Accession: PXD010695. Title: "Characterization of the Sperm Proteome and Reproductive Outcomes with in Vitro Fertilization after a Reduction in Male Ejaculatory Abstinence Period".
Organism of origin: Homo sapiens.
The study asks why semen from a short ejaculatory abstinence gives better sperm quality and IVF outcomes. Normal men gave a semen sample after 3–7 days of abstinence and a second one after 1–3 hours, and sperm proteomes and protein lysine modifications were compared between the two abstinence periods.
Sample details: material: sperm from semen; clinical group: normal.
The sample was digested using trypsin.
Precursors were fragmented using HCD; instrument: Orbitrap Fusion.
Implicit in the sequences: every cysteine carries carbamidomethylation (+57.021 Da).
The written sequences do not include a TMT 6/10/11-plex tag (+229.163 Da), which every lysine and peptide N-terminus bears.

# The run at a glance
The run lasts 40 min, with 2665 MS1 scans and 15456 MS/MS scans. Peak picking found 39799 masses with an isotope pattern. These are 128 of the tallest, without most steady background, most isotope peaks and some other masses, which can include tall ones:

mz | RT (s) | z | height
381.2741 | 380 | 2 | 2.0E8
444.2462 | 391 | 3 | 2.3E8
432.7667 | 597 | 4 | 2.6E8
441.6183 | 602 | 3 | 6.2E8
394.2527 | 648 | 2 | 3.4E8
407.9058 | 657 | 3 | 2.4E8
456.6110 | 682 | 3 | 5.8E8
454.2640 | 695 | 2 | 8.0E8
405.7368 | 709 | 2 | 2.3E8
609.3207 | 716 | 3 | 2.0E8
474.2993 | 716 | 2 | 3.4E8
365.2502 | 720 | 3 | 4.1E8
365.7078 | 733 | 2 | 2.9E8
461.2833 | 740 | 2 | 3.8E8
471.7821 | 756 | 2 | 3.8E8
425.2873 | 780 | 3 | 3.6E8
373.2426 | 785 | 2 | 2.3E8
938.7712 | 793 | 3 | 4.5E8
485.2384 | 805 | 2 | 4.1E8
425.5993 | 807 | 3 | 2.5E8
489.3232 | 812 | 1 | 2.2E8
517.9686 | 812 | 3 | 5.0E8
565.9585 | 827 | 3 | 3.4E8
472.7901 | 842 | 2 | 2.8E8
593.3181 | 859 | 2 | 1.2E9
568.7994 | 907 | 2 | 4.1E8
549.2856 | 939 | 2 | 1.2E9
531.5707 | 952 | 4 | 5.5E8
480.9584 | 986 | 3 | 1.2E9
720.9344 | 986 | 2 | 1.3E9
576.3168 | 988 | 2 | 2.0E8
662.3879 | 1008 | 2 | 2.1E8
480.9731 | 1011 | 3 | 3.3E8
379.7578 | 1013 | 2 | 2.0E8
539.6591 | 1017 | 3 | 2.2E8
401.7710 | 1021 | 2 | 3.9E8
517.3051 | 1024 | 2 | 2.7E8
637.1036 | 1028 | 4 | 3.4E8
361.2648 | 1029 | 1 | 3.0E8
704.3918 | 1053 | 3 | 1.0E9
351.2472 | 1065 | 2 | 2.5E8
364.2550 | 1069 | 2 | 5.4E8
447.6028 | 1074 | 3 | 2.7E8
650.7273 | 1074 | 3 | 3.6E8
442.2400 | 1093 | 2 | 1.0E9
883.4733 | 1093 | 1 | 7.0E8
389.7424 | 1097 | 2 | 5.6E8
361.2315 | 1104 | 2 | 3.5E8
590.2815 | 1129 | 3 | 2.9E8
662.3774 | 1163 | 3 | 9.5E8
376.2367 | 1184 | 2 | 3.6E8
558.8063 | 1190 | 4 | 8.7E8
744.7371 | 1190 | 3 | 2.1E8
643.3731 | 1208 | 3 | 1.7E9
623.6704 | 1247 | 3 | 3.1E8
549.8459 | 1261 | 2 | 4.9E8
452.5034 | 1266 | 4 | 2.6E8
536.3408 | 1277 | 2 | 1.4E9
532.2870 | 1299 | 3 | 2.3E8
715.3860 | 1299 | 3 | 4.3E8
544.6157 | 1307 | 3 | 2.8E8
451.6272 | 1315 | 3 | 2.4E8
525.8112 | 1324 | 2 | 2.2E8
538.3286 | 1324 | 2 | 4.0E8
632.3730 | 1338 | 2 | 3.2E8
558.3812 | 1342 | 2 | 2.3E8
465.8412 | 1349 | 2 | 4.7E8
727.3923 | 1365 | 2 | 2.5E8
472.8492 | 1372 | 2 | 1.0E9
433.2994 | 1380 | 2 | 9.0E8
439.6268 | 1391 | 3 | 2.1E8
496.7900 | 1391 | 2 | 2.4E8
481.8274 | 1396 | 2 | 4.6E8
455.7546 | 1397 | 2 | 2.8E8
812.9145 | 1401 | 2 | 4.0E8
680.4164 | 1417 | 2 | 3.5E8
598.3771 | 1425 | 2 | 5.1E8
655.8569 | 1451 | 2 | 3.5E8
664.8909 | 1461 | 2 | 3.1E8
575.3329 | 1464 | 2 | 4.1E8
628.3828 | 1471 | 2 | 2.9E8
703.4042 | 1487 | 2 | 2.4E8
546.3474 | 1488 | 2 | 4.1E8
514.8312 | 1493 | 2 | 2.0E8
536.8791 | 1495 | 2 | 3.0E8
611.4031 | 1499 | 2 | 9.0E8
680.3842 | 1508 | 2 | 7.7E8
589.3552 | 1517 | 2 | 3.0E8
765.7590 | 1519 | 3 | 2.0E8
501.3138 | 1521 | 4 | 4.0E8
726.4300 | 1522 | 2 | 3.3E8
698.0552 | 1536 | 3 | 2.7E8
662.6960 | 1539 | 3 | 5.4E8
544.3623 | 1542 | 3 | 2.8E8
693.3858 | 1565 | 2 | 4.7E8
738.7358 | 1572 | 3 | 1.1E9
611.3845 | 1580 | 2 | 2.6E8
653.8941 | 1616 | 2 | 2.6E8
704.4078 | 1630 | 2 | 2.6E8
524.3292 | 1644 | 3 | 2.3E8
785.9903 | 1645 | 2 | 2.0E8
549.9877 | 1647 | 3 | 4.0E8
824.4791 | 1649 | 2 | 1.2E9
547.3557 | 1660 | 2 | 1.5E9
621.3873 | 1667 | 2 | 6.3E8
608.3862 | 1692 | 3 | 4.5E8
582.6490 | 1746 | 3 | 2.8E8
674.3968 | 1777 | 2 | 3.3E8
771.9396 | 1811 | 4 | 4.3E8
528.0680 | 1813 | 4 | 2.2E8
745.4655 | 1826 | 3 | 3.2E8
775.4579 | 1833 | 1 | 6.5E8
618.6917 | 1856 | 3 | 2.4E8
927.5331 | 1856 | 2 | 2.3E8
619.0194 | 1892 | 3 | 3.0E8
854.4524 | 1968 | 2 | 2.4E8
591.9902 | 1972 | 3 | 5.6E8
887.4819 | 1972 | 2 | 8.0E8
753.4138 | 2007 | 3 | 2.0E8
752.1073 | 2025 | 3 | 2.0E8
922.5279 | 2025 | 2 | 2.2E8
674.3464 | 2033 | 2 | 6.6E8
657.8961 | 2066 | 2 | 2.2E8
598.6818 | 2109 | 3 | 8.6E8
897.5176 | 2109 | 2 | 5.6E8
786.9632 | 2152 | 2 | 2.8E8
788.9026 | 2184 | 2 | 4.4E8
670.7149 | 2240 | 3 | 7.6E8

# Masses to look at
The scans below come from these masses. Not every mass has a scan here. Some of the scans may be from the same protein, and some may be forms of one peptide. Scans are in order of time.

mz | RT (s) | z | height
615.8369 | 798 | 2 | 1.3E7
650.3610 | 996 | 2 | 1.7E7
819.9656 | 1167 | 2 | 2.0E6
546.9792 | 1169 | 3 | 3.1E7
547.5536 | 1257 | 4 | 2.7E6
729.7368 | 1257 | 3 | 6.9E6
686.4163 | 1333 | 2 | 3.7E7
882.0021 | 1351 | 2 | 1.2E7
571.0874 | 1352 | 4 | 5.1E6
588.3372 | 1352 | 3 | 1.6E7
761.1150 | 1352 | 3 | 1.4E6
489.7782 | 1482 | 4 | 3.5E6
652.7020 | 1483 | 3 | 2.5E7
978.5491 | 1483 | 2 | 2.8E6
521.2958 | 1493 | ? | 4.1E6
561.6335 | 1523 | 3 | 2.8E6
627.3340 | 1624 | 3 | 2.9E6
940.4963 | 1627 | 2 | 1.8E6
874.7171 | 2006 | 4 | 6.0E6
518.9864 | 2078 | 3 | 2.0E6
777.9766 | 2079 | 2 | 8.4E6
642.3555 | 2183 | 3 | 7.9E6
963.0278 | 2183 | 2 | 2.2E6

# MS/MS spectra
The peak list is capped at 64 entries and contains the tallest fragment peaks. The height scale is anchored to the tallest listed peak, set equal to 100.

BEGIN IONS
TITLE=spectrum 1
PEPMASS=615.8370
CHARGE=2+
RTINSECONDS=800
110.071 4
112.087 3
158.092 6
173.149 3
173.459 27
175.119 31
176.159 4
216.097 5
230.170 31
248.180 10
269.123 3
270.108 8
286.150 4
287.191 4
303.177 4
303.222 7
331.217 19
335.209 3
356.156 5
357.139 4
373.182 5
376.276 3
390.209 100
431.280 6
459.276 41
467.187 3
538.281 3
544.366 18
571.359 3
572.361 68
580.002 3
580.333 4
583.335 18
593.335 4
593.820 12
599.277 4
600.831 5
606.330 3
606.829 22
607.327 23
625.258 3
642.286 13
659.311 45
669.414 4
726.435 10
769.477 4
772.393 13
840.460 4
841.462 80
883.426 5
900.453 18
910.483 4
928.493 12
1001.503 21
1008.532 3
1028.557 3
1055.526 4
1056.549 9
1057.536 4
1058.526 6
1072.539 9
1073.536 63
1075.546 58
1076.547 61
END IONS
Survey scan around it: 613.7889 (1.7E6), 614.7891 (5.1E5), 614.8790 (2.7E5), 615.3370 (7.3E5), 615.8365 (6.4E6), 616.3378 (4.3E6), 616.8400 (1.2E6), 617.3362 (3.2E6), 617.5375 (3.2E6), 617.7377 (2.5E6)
Best candidate: TQLPGDSQR
Probability: 99%
Alternative assignments: none
Source protein: Dynein axonemal heavy chain 17 (DNAH17, Q9UFH2)
What each peak is:
112.087	immonium R-NH3
158.092	y1-NH3
175.119	y1
216.097	int. SQ
230.170	tag ion
270.108	int. PGD
286.150	y2-NH3
303.177	y2
303.222	a1
331.217	b1
357.139	int. PGDS
373.182	y3-NH3
390.209	y3
431.280	a2
459.276	b2
544.366	a3
572.361	b3
606.829	prec-H2O(2+)
607.327	prec-NH3(2+)
642.286	y6-NH3
659.311	y6
669.414	b4
726.435	b5
772.393	y7
841.462	b6
883.426	y8-NH3
900.453	y8
910.483	b7-H2O
928.493	b7
1028.557	a8
1056.549	b8

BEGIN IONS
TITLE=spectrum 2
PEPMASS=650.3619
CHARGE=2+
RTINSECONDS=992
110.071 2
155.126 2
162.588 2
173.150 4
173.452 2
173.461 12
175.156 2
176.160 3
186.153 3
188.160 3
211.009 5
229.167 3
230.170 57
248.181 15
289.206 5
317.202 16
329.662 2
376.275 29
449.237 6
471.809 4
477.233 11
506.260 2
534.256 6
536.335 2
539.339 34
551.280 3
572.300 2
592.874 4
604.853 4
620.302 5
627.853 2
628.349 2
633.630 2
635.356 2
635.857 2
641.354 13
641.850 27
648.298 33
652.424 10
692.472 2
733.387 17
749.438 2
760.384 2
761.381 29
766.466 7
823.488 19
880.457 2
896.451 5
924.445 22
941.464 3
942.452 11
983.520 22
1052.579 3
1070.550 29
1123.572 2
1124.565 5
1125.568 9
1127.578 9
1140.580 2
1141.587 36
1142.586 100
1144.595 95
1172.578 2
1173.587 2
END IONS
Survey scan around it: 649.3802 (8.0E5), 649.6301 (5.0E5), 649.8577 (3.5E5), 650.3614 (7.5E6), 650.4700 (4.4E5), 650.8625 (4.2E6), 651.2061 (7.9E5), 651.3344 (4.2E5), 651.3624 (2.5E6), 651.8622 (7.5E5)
Best candidate: SCGNIYK
Probability: 99%
Alternative assignments: none
Source protein: Dynein axonemal heavy chain 17 (DNAH17, Q9UFH2) (or a close relative)
What each peak is:
230.170	tag ion
289.206	a1
317.202	b1
376.275	y1
449.237	a2
477.233	b2
506.260	a3
534.256	b3
539.339	y2
620.302	a4
641.354	prec-H2O(2+)
641.850	prec-NH3(2+)
648.298	b4
652.424	y3
733.387	a5
749.438	y4-NH3
761.381	b5
766.466	y4
823.488	y5
896.451	a6
924.445	b6
983.520	y6

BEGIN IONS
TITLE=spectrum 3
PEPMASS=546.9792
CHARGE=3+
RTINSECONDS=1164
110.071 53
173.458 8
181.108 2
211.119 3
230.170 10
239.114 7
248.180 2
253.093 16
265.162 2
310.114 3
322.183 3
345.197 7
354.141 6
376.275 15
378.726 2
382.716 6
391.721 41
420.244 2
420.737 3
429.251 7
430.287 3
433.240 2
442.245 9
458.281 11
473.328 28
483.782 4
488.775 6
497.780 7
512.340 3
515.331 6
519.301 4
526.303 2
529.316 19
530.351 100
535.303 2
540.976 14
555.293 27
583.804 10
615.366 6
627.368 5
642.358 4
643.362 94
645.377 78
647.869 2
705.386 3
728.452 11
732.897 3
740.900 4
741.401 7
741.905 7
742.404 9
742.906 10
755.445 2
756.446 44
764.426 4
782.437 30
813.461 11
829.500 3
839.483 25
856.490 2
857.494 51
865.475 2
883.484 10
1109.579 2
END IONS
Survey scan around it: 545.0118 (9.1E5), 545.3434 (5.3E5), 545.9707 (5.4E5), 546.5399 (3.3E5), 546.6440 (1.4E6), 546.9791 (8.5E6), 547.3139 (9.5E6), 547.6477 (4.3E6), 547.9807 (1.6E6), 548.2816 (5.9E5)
Best candidate: DLANITHDGPK
Probability: 99%
Alternative assignments: none
Source protein: Dynein axonemal heavy chain 17 (DNAH17, Q9UFH2)
What each peak is:
110.071	immonium H
211.119	int. TH-CO
230.170	tag ion
239.114	int. TH
253.093	int. HD
310.114	int. HDG
345.197	b1
354.141	int. THD
376.275	y1
382.716	y5-H2O(2+)
391.721	y5(2+)
430.287	a2
433.240	y6-H2O(2+)
442.245	y6(2+)
458.281	b2
473.328	y2
488.775	b7-H2O(2+)
497.780	b7(2+)
512.340	y3-H2O
529.316	b3
530.351	y3
540.976	prec-H2O(3+)
555.293	b8(2+)
583.804	b9(2+)
615.366	a4
627.368	y4-H2O
643.362	b4
645.377	y4
647.869	y10(2+)
728.452	a5
756.446	b5
764.426	y5-H2O
782.437	y5
829.500	a6
839.483	b6-H2O
857.494	b6
865.475	y6-H2O
883.484	y6
1109.579	b8

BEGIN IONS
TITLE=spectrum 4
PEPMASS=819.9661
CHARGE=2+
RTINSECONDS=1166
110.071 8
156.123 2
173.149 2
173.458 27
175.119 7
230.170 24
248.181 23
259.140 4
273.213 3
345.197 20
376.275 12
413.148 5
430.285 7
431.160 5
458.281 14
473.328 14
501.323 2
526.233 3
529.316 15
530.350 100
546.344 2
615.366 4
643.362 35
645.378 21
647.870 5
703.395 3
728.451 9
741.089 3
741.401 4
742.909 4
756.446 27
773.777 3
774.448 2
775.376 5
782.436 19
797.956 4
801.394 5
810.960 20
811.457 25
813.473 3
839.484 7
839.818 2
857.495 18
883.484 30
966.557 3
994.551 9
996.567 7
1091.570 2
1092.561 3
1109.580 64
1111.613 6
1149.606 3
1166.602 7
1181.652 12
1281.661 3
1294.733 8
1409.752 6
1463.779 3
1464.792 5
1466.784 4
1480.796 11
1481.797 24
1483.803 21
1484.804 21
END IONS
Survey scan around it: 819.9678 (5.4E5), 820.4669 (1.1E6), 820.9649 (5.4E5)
The same neutral mass as scan 3, in a different charge state and at about the same time. The peaks in common include scan 3's b8, y1, y2, y3, y4, y5, y6 and y10(2+).
Best candidate: DLANITHDGPK
Probability: 99%
Alternative assignments: none
Source protein: Dynein axonemal heavy chain 17 (DNAH17, Q9UFH2)
What each peak is:
110.071	immonium H
230.170	tag ion
345.197	b1
376.275	y1
430.285	a2
458.281	b2
473.328	y2
501.323	a3
529.316	b3
530.350	y3
615.366	a4
643.362	b4
645.378	y4
647.870	y10(2+)
728.451	a5
756.446	b5
782.436	y5
810.960	prec-H2O(2+)
811.457	prec-NH3(2+)
839.484	b6-H2O
857.495	b6
883.484	y6
966.557	a7
994.551	b7
996.567	y7
1091.570	b8-H2O
1092.561	b8-NH3
1109.580	b8
1166.602	b9
1181.652	y9
1294.733	y10

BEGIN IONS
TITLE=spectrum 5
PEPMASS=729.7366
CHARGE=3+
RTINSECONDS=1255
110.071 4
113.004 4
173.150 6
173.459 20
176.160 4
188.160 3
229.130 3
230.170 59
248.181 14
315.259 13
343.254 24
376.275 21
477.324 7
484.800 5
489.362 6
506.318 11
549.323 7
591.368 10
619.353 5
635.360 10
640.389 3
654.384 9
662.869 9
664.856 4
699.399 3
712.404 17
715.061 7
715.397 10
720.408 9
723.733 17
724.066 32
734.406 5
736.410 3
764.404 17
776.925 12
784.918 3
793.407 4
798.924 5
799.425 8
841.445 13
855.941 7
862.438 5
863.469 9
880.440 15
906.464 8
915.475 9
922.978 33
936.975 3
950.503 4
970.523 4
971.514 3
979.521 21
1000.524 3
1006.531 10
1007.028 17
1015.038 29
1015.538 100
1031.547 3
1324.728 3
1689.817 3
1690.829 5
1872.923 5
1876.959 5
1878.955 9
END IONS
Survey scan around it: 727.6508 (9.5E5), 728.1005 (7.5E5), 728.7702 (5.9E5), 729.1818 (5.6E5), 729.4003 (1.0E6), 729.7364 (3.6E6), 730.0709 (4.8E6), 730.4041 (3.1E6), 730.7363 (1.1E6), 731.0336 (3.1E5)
Best candidate: LYEEVSKCENTK
Probability: 99%
Alternative assignments: none
Source protein: Dynein axonemal heavy chain 17 (DNAH17, Q9UFH2)
What each peak is:
230.170	tag ion
315.259	a1
343.254	b1
376.275	y1
477.324	y2
506.318	b2
591.368	y3
619.353	y6(2+)
635.360	b3
654.384	b7(2+)
662.869	y7(2+)
712.404	y8(2+)
720.408	y4
723.733	prec-H2O(3+)
724.066	prec-NH3(3+)
734.406	b8(2+)
736.410	a4
764.404	b4
776.925	y9(2+)
798.924	b9(2+)
799.425	b9(2+) iso1
841.445	y10(2+)
855.941	b10(2+)
863.469	b5
880.440	y5
906.464	b11(2+)
922.978	y11(2+)
950.503	b6
1324.728	y7

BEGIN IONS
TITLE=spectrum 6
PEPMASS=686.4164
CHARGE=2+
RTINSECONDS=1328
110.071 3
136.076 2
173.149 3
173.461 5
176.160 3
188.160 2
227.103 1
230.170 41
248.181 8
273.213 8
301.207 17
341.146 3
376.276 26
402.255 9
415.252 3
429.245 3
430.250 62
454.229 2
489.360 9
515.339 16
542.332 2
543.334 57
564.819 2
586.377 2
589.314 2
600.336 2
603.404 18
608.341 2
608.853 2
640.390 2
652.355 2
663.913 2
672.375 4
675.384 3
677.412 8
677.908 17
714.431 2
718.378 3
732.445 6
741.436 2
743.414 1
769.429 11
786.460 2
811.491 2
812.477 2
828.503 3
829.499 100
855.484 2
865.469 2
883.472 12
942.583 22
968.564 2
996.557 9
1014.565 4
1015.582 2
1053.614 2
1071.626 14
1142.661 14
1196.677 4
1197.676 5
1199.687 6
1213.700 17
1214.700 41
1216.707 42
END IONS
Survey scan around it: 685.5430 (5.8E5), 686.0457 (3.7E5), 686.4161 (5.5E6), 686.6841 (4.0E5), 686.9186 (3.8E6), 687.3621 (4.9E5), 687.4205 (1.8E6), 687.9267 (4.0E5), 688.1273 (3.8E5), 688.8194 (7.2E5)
Best candidate: AELPENLK
Probability: 99%
Alternative assignments: none
Source protein: Dynein axonemal heavy chain 17 (DNAH17, Q9UFH2)
What each peak is:
227.103	int. PE
230.170	tag ion
273.213	a1
301.207	b1
341.146	int. PEN
376.276	y1
402.255	a2
415.252	y5(2+)
430.250	b2
454.229	int. LPEN
489.360	y2
515.339	a3
543.334	b3
586.377	y3-NH3
603.404	y3
640.390	b4
677.412	prec-H2O(2+)
677.908	prec-NH3(2+)
714.431	y4-H2O
732.445	y4
741.436	a5
769.429	b5
811.491	y5-H2O
812.477	y5-NH3
829.499	y5
855.484	a6
865.469	b6-H2O
883.472	b6
942.583	y6
968.564	a7
996.557	b7
1053.614	y7-H2O
1071.626	y7

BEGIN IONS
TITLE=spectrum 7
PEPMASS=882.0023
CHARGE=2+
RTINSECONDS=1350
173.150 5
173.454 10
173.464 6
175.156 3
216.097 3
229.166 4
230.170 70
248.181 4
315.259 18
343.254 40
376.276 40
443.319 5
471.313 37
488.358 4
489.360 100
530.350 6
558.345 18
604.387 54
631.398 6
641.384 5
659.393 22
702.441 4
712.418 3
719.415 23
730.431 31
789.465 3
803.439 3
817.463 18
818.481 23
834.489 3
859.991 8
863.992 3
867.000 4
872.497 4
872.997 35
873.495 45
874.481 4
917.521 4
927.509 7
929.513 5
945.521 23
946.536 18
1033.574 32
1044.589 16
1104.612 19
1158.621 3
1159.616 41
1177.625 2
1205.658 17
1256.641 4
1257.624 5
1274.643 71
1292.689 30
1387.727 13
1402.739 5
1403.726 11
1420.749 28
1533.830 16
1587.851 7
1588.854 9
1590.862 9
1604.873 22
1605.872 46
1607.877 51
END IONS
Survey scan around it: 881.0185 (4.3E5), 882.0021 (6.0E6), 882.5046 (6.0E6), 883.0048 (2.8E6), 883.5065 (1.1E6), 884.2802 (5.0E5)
Best candidate: LQSTASQVDDLK
Probability: 99%
Alternative assignments: none
Source protein: Dynein axonemal heavy chain 17 (DNAH17, Q9UFH2)
What each peak is:
216.097	int. QS
230.170	tag ion
315.259	a1
343.254	b1
376.276	y1
443.319	a2
471.313	b2
489.360	y2
530.350	a3
558.345	b3
604.387	y3
631.398	a4
641.384	b4-H2O
659.393	b4
712.418	b5-H2O
719.415	y4
730.431	b5
789.465	a6
817.463	b6
818.481	y5
872.997	prec-H2O(2+)
873.495	prec-NH3(2+)
917.521	a7
927.509	b7-H2O
929.513	y6-NH3
945.521	b7
946.536	y6
1033.574	y7
1044.589	b8
1104.612	y8
1159.616	b9
1205.658	y9
1256.641	b10-H2O
1257.624	b10-NH3
1274.643	b10
1292.689	y10
1387.727	b11
1402.739	y11-H2O
1403.726	y11-NH3
1420.749	y11

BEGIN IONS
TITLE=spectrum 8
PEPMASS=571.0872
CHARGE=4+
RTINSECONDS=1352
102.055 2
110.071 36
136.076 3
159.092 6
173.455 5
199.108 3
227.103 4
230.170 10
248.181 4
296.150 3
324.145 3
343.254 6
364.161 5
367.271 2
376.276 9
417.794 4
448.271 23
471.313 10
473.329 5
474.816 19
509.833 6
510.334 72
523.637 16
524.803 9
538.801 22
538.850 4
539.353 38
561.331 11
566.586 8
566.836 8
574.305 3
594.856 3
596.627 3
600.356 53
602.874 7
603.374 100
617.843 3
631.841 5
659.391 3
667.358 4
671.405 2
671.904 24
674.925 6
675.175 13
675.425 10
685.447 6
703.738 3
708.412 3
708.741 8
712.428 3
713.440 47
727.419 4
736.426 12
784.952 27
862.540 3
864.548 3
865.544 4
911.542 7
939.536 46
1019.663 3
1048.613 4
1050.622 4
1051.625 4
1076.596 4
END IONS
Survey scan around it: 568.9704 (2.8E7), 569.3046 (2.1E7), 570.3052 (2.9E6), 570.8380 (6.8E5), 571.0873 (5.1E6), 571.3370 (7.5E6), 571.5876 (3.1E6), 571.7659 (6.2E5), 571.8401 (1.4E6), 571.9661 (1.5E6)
Best candidate: LQELPEHWANTKK
Probability: 99%
Alternative assignments: none
Source protein: Dynein axonemal heavy chain 17 (DNAH17, Q9UFH2)
What each peak is:
102.055	immonium E
110.071	immonium H
159.092	immonium W
199.108	int. PE-CO
227.103	int. PE
230.170	tag ion
296.150	int. HW-CO
324.145	int. HW
343.254	b1
364.161	int. PEH
367.271	y2(2+)
376.276	y1
417.794	y3(2+)
448.271	y7(3+)
471.313	b2
474.816	y4(2+)
510.334	y5(2+)
523.637	y9(3+)
538.801	b7(2+)
561.331	y10(3+)
566.586	prec-H2O(4+)
566.836	prec-NH3(4+)
594.856	y6-NH3(2+)
600.356	b3
603.374	y6(2+)
631.841	b8(2+)
667.358	b9(2+)
671.904	y7(2+)
685.447	a4
713.440	b4
727.419	y8-H2O(2+)
736.426	y8(2+)
784.952	y9(2+)
911.542	a6
939.536	b6
1019.663	y5
1076.596	b7

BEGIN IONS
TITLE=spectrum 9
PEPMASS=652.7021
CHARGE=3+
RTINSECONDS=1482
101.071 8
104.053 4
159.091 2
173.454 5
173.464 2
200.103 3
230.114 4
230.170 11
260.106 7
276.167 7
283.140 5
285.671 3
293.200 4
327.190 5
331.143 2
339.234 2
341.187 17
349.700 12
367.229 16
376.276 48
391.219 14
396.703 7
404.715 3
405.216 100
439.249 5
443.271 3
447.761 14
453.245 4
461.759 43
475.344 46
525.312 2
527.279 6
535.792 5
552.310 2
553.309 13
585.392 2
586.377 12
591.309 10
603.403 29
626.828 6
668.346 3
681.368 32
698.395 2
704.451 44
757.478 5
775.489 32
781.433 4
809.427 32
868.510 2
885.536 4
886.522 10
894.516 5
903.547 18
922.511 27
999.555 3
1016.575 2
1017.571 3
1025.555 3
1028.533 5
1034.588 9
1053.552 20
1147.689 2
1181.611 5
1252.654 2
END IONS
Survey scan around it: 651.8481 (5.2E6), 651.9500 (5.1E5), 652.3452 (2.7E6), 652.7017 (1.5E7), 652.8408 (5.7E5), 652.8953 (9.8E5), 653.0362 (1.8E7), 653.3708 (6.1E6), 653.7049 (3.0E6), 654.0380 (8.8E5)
Best candidate: HWQQLMQATQVK
Probability: 99%
Alternative assignments: none
Source protein: Dynein axonemal heavy chain 17 (DNAH17, Q9UFH2)
What each peak is:
101.071	immonium Q
104.053	immonium M
159.091	immonium W
200.103	int. QA
230.114	int. TQ
230.170	tag ion
260.106	int. MQ
331.143	int. MQA
339.234	a1
341.187	b3(2+)
367.229	b1
376.276	y1
396.703	b4-NH3(2+)
405.216	b4(2+)
443.271	y6-H2O(2+)
453.245	b5-NH3(2+)
461.759	b5(2+)
475.344	y2
525.312	a2
527.279	b6(2+)
553.309	b2
585.392	y3-H2O
586.377	y3-NH3
591.309	b7(2+)
603.403	y3
626.828	b8(2+)
668.346	b9-H2O(2+)
681.368	b3
704.451	y4
757.478	y5-H2O
775.489	y5
781.433	a4
809.427	b4
885.536	y6-H2O
886.522	y6-NH3
894.516	a5
903.547	y6
922.511	b5
1016.575	y7-H2O
1017.571	y7-NH3
1025.555	a6
1034.588	y7
1053.552	b6
1181.611	b7
1252.654	b8

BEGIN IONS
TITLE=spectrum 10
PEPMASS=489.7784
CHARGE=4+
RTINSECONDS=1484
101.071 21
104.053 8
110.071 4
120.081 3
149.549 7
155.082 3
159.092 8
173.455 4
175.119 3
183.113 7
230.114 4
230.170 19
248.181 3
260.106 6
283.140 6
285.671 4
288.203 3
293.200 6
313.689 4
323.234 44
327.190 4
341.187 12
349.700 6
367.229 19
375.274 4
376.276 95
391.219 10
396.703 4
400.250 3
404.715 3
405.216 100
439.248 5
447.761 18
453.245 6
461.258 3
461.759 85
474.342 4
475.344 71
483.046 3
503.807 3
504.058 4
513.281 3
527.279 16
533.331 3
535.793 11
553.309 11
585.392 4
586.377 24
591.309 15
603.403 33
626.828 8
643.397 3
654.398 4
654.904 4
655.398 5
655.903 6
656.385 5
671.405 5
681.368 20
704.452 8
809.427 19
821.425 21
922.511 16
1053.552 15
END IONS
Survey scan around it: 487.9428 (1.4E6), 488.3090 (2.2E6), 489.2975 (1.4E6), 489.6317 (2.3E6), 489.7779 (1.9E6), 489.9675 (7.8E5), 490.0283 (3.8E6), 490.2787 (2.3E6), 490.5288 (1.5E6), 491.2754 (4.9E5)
The same neutral mass as scan 9, in a different charge state and at about the same time. Recurring here: scan 9's b6, b6(2+), b7(2+), b8(2+), y1, y2, y3 and y4.
Best candidate: HWQQLMQATQVK
Probability: 99%
Alternative assignments: none
Source protein: Dynein axonemal heavy chain 17 (DNAH17, Q9UFH2)
What each peak is:
101.071	immonium Q
104.053	immonium M
110.071	immonium H
159.092	immonium W
230.114	int. TQ
230.170	tag ion
260.106	int. MQ
341.187	b3(2+)
367.229	b1
376.276	y1
396.703	b4-NH3(2+)
405.216	b4(2+)
453.245	b5-NH3(2+)
461.759	b5(2+)
475.344	y2
527.279	b6(2+)
553.309	b2
585.392	y3-H2O
586.377	y3-NH3
591.309	b7(2+)
603.403	y3
626.828	b8(2+)
681.368	b3
704.452	y4
809.427	b4
922.511	b5
1053.552	b6

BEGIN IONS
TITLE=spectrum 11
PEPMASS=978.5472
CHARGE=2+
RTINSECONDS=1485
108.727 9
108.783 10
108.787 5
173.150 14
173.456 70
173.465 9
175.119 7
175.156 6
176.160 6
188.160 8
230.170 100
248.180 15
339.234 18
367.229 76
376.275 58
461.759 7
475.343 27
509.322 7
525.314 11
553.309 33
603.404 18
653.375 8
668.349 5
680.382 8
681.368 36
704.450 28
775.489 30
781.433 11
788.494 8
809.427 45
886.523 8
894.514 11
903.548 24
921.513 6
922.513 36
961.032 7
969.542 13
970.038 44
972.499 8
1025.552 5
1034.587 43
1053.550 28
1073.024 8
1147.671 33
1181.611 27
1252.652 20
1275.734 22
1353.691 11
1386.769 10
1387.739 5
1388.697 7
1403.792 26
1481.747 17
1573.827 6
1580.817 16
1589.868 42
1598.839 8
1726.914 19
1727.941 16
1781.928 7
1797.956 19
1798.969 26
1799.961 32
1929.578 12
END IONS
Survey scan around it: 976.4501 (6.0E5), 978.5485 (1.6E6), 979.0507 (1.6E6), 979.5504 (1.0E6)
Same neutral mass as scan 9, at another charge and at about the same time. Recurring here: scan 9's b8, y1, y2, y3, y4, y5, y6 and y7.
Best candidate: HWQQLMQATQVK
Probability: 99%
Alternative assignments: none
Source protein: Dynein axonemal heavy chain 17 (DNAH17, Q9UFH2)
What each peak is:
230.170	tag ion
339.234	a1
367.229	b1
376.275	y1
475.343	y2
525.314	a2
553.309	b2
603.404	y3
653.375	a3
668.349	b9-H2O(2+)
681.368	b3
704.450	y4
775.489	y5
781.433	a4
809.427	b4
886.523	y6-NH3
894.514	a5
903.548	y6
922.513	b5
969.542	prec-H2O(2+)
970.038	prec-NH3(2+)
1025.552	a6
1034.587	y7
1053.550	b6
1147.671	y8
1181.611	b7
1252.652	b8
1275.734	y9
1353.691	b9
1386.769	y10-NH3
1403.792	y10
1481.747	b10
1580.817	b11
1589.868	y11

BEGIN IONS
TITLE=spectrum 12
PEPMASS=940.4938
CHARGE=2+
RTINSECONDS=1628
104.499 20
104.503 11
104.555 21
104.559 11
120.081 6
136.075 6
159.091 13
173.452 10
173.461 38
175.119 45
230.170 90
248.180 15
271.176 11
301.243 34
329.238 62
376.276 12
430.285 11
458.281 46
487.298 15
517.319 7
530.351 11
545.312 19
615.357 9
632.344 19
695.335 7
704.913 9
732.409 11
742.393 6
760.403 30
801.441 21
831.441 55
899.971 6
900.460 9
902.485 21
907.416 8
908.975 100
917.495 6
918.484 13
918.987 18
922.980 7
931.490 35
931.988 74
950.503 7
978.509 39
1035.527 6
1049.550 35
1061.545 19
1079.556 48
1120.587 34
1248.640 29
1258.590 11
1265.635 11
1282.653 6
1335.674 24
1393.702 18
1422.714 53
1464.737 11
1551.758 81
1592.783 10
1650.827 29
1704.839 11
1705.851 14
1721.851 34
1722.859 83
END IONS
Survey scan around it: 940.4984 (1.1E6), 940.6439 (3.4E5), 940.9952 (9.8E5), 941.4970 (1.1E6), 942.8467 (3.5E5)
Best candidate: VESSQAFTWQAQLR
Probability: 99%
Alternative assignments: none
Source protein: Dynein axonemal heavy chain 17 (DNAH17, Q9UFH2)
What each peak is:
120.081	immonium F
159.091	immonium W
175.119	y1
230.170	tag ion
271.176	y2-NH3
301.243	a1
329.238	b1
430.285	a2
458.281	b2
487.298	y4
517.319	a3
545.312	b3
615.357	y5
632.344	b4
732.409	a5
742.393	b5-H2O
760.403	b5
801.441	y6
831.441	b6
902.485	y7
931.490	prec-H2O(2+)
931.988	prec-NH3(2+)
978.509	b7
1049.550	y8
1061.545	b8-H2O
1079.556	b8
1120.587	y9
1248.640	y10
1265.635	b9
1335.674	y11
1393.702	b10
1422.714	y12
1464.737	b11
1551.758	y13
1592.783	b12

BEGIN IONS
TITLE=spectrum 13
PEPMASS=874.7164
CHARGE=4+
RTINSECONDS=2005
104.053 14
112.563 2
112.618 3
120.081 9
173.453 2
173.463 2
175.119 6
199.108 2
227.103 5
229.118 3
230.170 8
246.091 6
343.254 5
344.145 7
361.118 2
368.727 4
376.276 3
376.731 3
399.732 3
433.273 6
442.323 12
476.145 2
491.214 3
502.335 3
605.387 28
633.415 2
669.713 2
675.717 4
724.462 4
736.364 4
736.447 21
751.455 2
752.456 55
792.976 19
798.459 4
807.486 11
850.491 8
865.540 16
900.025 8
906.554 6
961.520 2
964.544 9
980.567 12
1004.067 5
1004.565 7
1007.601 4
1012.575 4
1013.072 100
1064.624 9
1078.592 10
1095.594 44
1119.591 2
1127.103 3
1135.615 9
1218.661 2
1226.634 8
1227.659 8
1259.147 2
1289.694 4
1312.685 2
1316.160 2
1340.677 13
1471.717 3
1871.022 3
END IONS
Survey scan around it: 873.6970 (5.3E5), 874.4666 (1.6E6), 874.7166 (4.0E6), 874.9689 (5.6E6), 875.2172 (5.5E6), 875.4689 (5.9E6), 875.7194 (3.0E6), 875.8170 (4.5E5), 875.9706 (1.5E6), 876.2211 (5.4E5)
Best candidate: LVYFIDDMNMPEVDKYGTVAPHTLIR
Probability: 99%
Alternative assignments: none
Source protein: Dynein axonemal heavy chain 17 (DNAH17, Q9UFH2)
What each peak is:
104.053	immonium M
120.081	immonium F
175.119	y1
199.108	int. PE-CO
227.103	int. PE
229.118	int. ID
230.170	tag ion
246.091	int. MN
343.254	b1
344.145	int. IDD
361.118	int. DMN
368.727	y6(2+)
442.323	b2
476.145	int. DDMN
491.214	int. FIDD
502.335	y4
605.387	b3
675.717	y16(3+)
724.462	a4
736.447	y6
752.456	b4
792.976	y12(2+)
798.459	int. PEVDK
807.486	y7
850.491	y13(2+)
865.540	b5
900.025	y14(2+)
906.554	y8
961.520	int. PEVDKY
964.544	y15(2+)
980.567	b6
1004.067	y16-H2O(2+)
1004.565	y16-NH3(2+)
1007.601	y9
1013.072	y16(2+)
1064.624	y10
1078.592	y17(2+)
1095.594	b7
1127.103	y18-NH3(2+)
1135.615	y18(2+)
1226.634	b8
1312.685	a9
1316.160	y21(2+)
1340.677	b9
1471.717	b10

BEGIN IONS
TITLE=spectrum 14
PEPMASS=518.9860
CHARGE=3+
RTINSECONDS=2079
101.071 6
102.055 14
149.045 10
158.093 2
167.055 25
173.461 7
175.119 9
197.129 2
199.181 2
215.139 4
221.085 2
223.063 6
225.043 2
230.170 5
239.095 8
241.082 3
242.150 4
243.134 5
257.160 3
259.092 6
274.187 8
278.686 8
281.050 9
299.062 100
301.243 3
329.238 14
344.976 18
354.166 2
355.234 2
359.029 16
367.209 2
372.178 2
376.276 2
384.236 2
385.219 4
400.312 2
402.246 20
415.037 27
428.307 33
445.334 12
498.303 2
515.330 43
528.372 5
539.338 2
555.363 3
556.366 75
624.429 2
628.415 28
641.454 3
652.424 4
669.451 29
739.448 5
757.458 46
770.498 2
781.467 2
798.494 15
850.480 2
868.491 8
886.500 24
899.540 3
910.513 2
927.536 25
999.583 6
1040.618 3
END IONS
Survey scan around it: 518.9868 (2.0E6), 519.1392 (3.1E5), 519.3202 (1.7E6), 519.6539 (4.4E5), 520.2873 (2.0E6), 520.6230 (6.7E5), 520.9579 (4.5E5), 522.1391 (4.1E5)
Best candidate: VVQLEELLQVR
Probability: 99%
Alternative assignments: none
Source protein: Dynein axonemal heavy chain 17 (DNAH17, Q9UFH2)
What each peak is:
101.071	immonium Q
102.055	immonium E
158.093	y1-NH3
175.119	y1
215.139	int. LE-CO
230.170	tag ion
241.082	int. EE-H2O
242.150	int. QL
243.134	int. LE
257.160	y2-NH3
259.092	int. EE
274.187	y2
301.243	a1
329.238	b1
354.166	int. LEE-H2O
355.234	int. LLQ
372.178	int. LEE
384.236	y3-H2O
385.219	y3-NH3
400.312	a2
402.246	y3
428.307	b2
498.303	y4-NH3
515.330	y4
528.372	a3
539.338	b3-NH3
556.366	b3
628.415	y5
641.454	a4
652.424	b4-NH3
669.451	b4
739.448	y6-H2O
757.458	y6
770.498	a5
781.467	b5-NH3
798.494	b5
868.491	y7-H2O
886.500	y7
899.540	a6
910.513	b6-NH3
927.536	b6
999.583	y8
1040.618	b7

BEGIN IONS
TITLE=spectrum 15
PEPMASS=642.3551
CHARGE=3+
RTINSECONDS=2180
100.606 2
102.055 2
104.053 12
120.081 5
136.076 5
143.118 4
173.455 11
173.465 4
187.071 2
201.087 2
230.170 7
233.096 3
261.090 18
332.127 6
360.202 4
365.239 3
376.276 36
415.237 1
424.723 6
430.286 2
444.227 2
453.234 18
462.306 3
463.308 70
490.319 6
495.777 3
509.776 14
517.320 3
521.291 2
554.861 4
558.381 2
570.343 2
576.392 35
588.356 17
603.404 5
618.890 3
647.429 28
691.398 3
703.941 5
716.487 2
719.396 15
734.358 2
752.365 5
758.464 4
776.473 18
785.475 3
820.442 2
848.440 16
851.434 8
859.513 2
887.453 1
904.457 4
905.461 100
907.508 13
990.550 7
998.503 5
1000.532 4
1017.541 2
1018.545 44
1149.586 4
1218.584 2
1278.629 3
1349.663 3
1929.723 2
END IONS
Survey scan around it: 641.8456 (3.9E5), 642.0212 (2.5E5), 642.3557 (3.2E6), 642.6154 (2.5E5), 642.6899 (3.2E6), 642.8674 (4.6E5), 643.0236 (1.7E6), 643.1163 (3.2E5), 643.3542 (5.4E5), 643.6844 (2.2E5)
Best candidate: SISAMEGIMEALSK
Probability: 99%
Alternative assignments: none
Source protein: Dynein axonemal heavy chain 17 (DNAH17, Q9UFH2)
What each peak is:
102.055	immonium E
104.053	immonium M
187.071	int. EG
201.087	int. EA
230.170	tag ion
233.096	int. ME-CO
261.090	int. ME
332.127	int. AME
376.276	y1
430.286	b2
463.308	y2
517.320	b3
558.381	y3-H2O
570.343	b4-H2O
576.392	y3
588.356	b4
647.429	y4
691.398	a5
719.396	b5
758.464	y5-H2O
776.473	y5
820.442	a6
848.440	b6
887.453	b7-H2O
905.461	b7
907.508	y6
990.550	a8
1000.532	b8-H2O
1018.545	b8
1149.586	b9
1278.629	b10
1349.663	b11

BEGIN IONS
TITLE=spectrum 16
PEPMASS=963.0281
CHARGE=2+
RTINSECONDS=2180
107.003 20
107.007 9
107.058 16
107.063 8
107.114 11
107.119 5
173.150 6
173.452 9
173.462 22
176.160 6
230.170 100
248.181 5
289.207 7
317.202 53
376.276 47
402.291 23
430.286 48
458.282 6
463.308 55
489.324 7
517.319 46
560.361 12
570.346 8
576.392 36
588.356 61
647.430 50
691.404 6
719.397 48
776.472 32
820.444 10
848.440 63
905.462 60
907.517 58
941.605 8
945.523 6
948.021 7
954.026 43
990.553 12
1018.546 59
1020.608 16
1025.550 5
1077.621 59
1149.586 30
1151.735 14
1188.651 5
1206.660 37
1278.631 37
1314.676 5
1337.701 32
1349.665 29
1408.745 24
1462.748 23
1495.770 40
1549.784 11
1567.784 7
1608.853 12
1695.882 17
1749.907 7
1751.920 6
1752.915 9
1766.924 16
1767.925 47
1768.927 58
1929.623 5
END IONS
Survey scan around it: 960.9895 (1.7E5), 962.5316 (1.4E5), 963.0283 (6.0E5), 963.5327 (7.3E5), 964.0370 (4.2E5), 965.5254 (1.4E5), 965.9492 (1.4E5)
The same neutral mass as scan 15, at another charge and at about the same time. Shared peaks include that scan's b10, b11, y1, y2, y3, y4, y5 and y6.
Best candidate: SISAMEGIMEALSK
Probability: 99%
Alternative assignments: none
Source protein: Dynein axonemal heavy chain 17 (DNAH17, Q9UFH2)
What each peak is:
230.170	tag ion
289.207	a1
317.202	b1
376.276	y1
402.291	a2
430.286	b2
463.308	y2
489.324	a3
517.319	b3
560.361	a4
570.346	b4-H2O
576.392	y3
588.356	b4
647.430	y4
691.404	a5
719.397	b5
776.472	y5
820.444	a6
848.440	b6
905.462	b7
907.517	y6
954.026	prec-H2O(2+)
990.553	a8
1018.546	b8
1077.621	y8
1149.586	b9
1188.651	y9-H2O
1206.660	y9
1278.631	b10
1337.701	y10
1349.665	b11
1408.745	y11
1462.748	b12
1495.770	y12
1549.784	b13
1608.853	y13

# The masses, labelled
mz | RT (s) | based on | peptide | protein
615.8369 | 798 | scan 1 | TQLPGDSQR | DNAH17
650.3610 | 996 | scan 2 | SCGNIYK | DNAH17 (or a close relative)
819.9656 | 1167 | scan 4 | DLANITHDGPK | DNAH17
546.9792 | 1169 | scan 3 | DLANITHDGPK | DNAH17
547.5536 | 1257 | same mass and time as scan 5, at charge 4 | LYEEVSKCENTK | DNAH17
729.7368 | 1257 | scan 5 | LYEEVSKCENTK | DNAH17
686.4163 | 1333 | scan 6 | AELPENLK | DNAH17
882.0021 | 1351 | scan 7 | LQSTASQVDDLK | DNAH17
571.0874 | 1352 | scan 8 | LQELPEHWANTKK | DNAH17
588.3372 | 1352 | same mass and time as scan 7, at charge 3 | LQSTASQVDDLK | DNAH17
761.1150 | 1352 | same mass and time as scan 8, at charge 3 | LQELPEHWANTKK | DNAH17
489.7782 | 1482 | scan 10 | HWQQLMQATQVK | DNAH17
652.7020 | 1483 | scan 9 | HWQQLMQATQVK | DNAH17
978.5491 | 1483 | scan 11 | HWQQLMQATQVK | DNAH17
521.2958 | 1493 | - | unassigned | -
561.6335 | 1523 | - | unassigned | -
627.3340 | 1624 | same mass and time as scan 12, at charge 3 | VESSQAFTWQAQLR | DNAH17
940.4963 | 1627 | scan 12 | VESSQAFTWQAQLR | DNAH17
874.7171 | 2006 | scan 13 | LVYFIDDMNMPEVDKYGTVAPHTLIR | DNAH17
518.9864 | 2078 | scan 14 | VVQLEELLQVR | DNAH17
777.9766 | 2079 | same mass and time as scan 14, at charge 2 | VVQLEELLQVR | DNAH17
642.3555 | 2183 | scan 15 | SISAMEGIMEALSK | DNAH17
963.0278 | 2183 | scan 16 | SISAMEGIMEALSK | DNAH17

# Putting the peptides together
- Scans 1, 2, 3, 4, 5, 6, 7, 8, 9, 10, 11, 12, 13, 14, 15 and 16: 12 peptides of Dynein axonemal heavy chain 17 (DNAH17, Q9UFH2). These scans cover residues 1045-1056, 1168-1180, 1241-1254, 1362-1373, 1511-1519, 1775-1788, 1881-1887, 1957-1964, 2111-2121, 2189-2199, 2517-2542 and 3052-3063 of its 4462 residues. 1 of the peptides could also come from a close relative.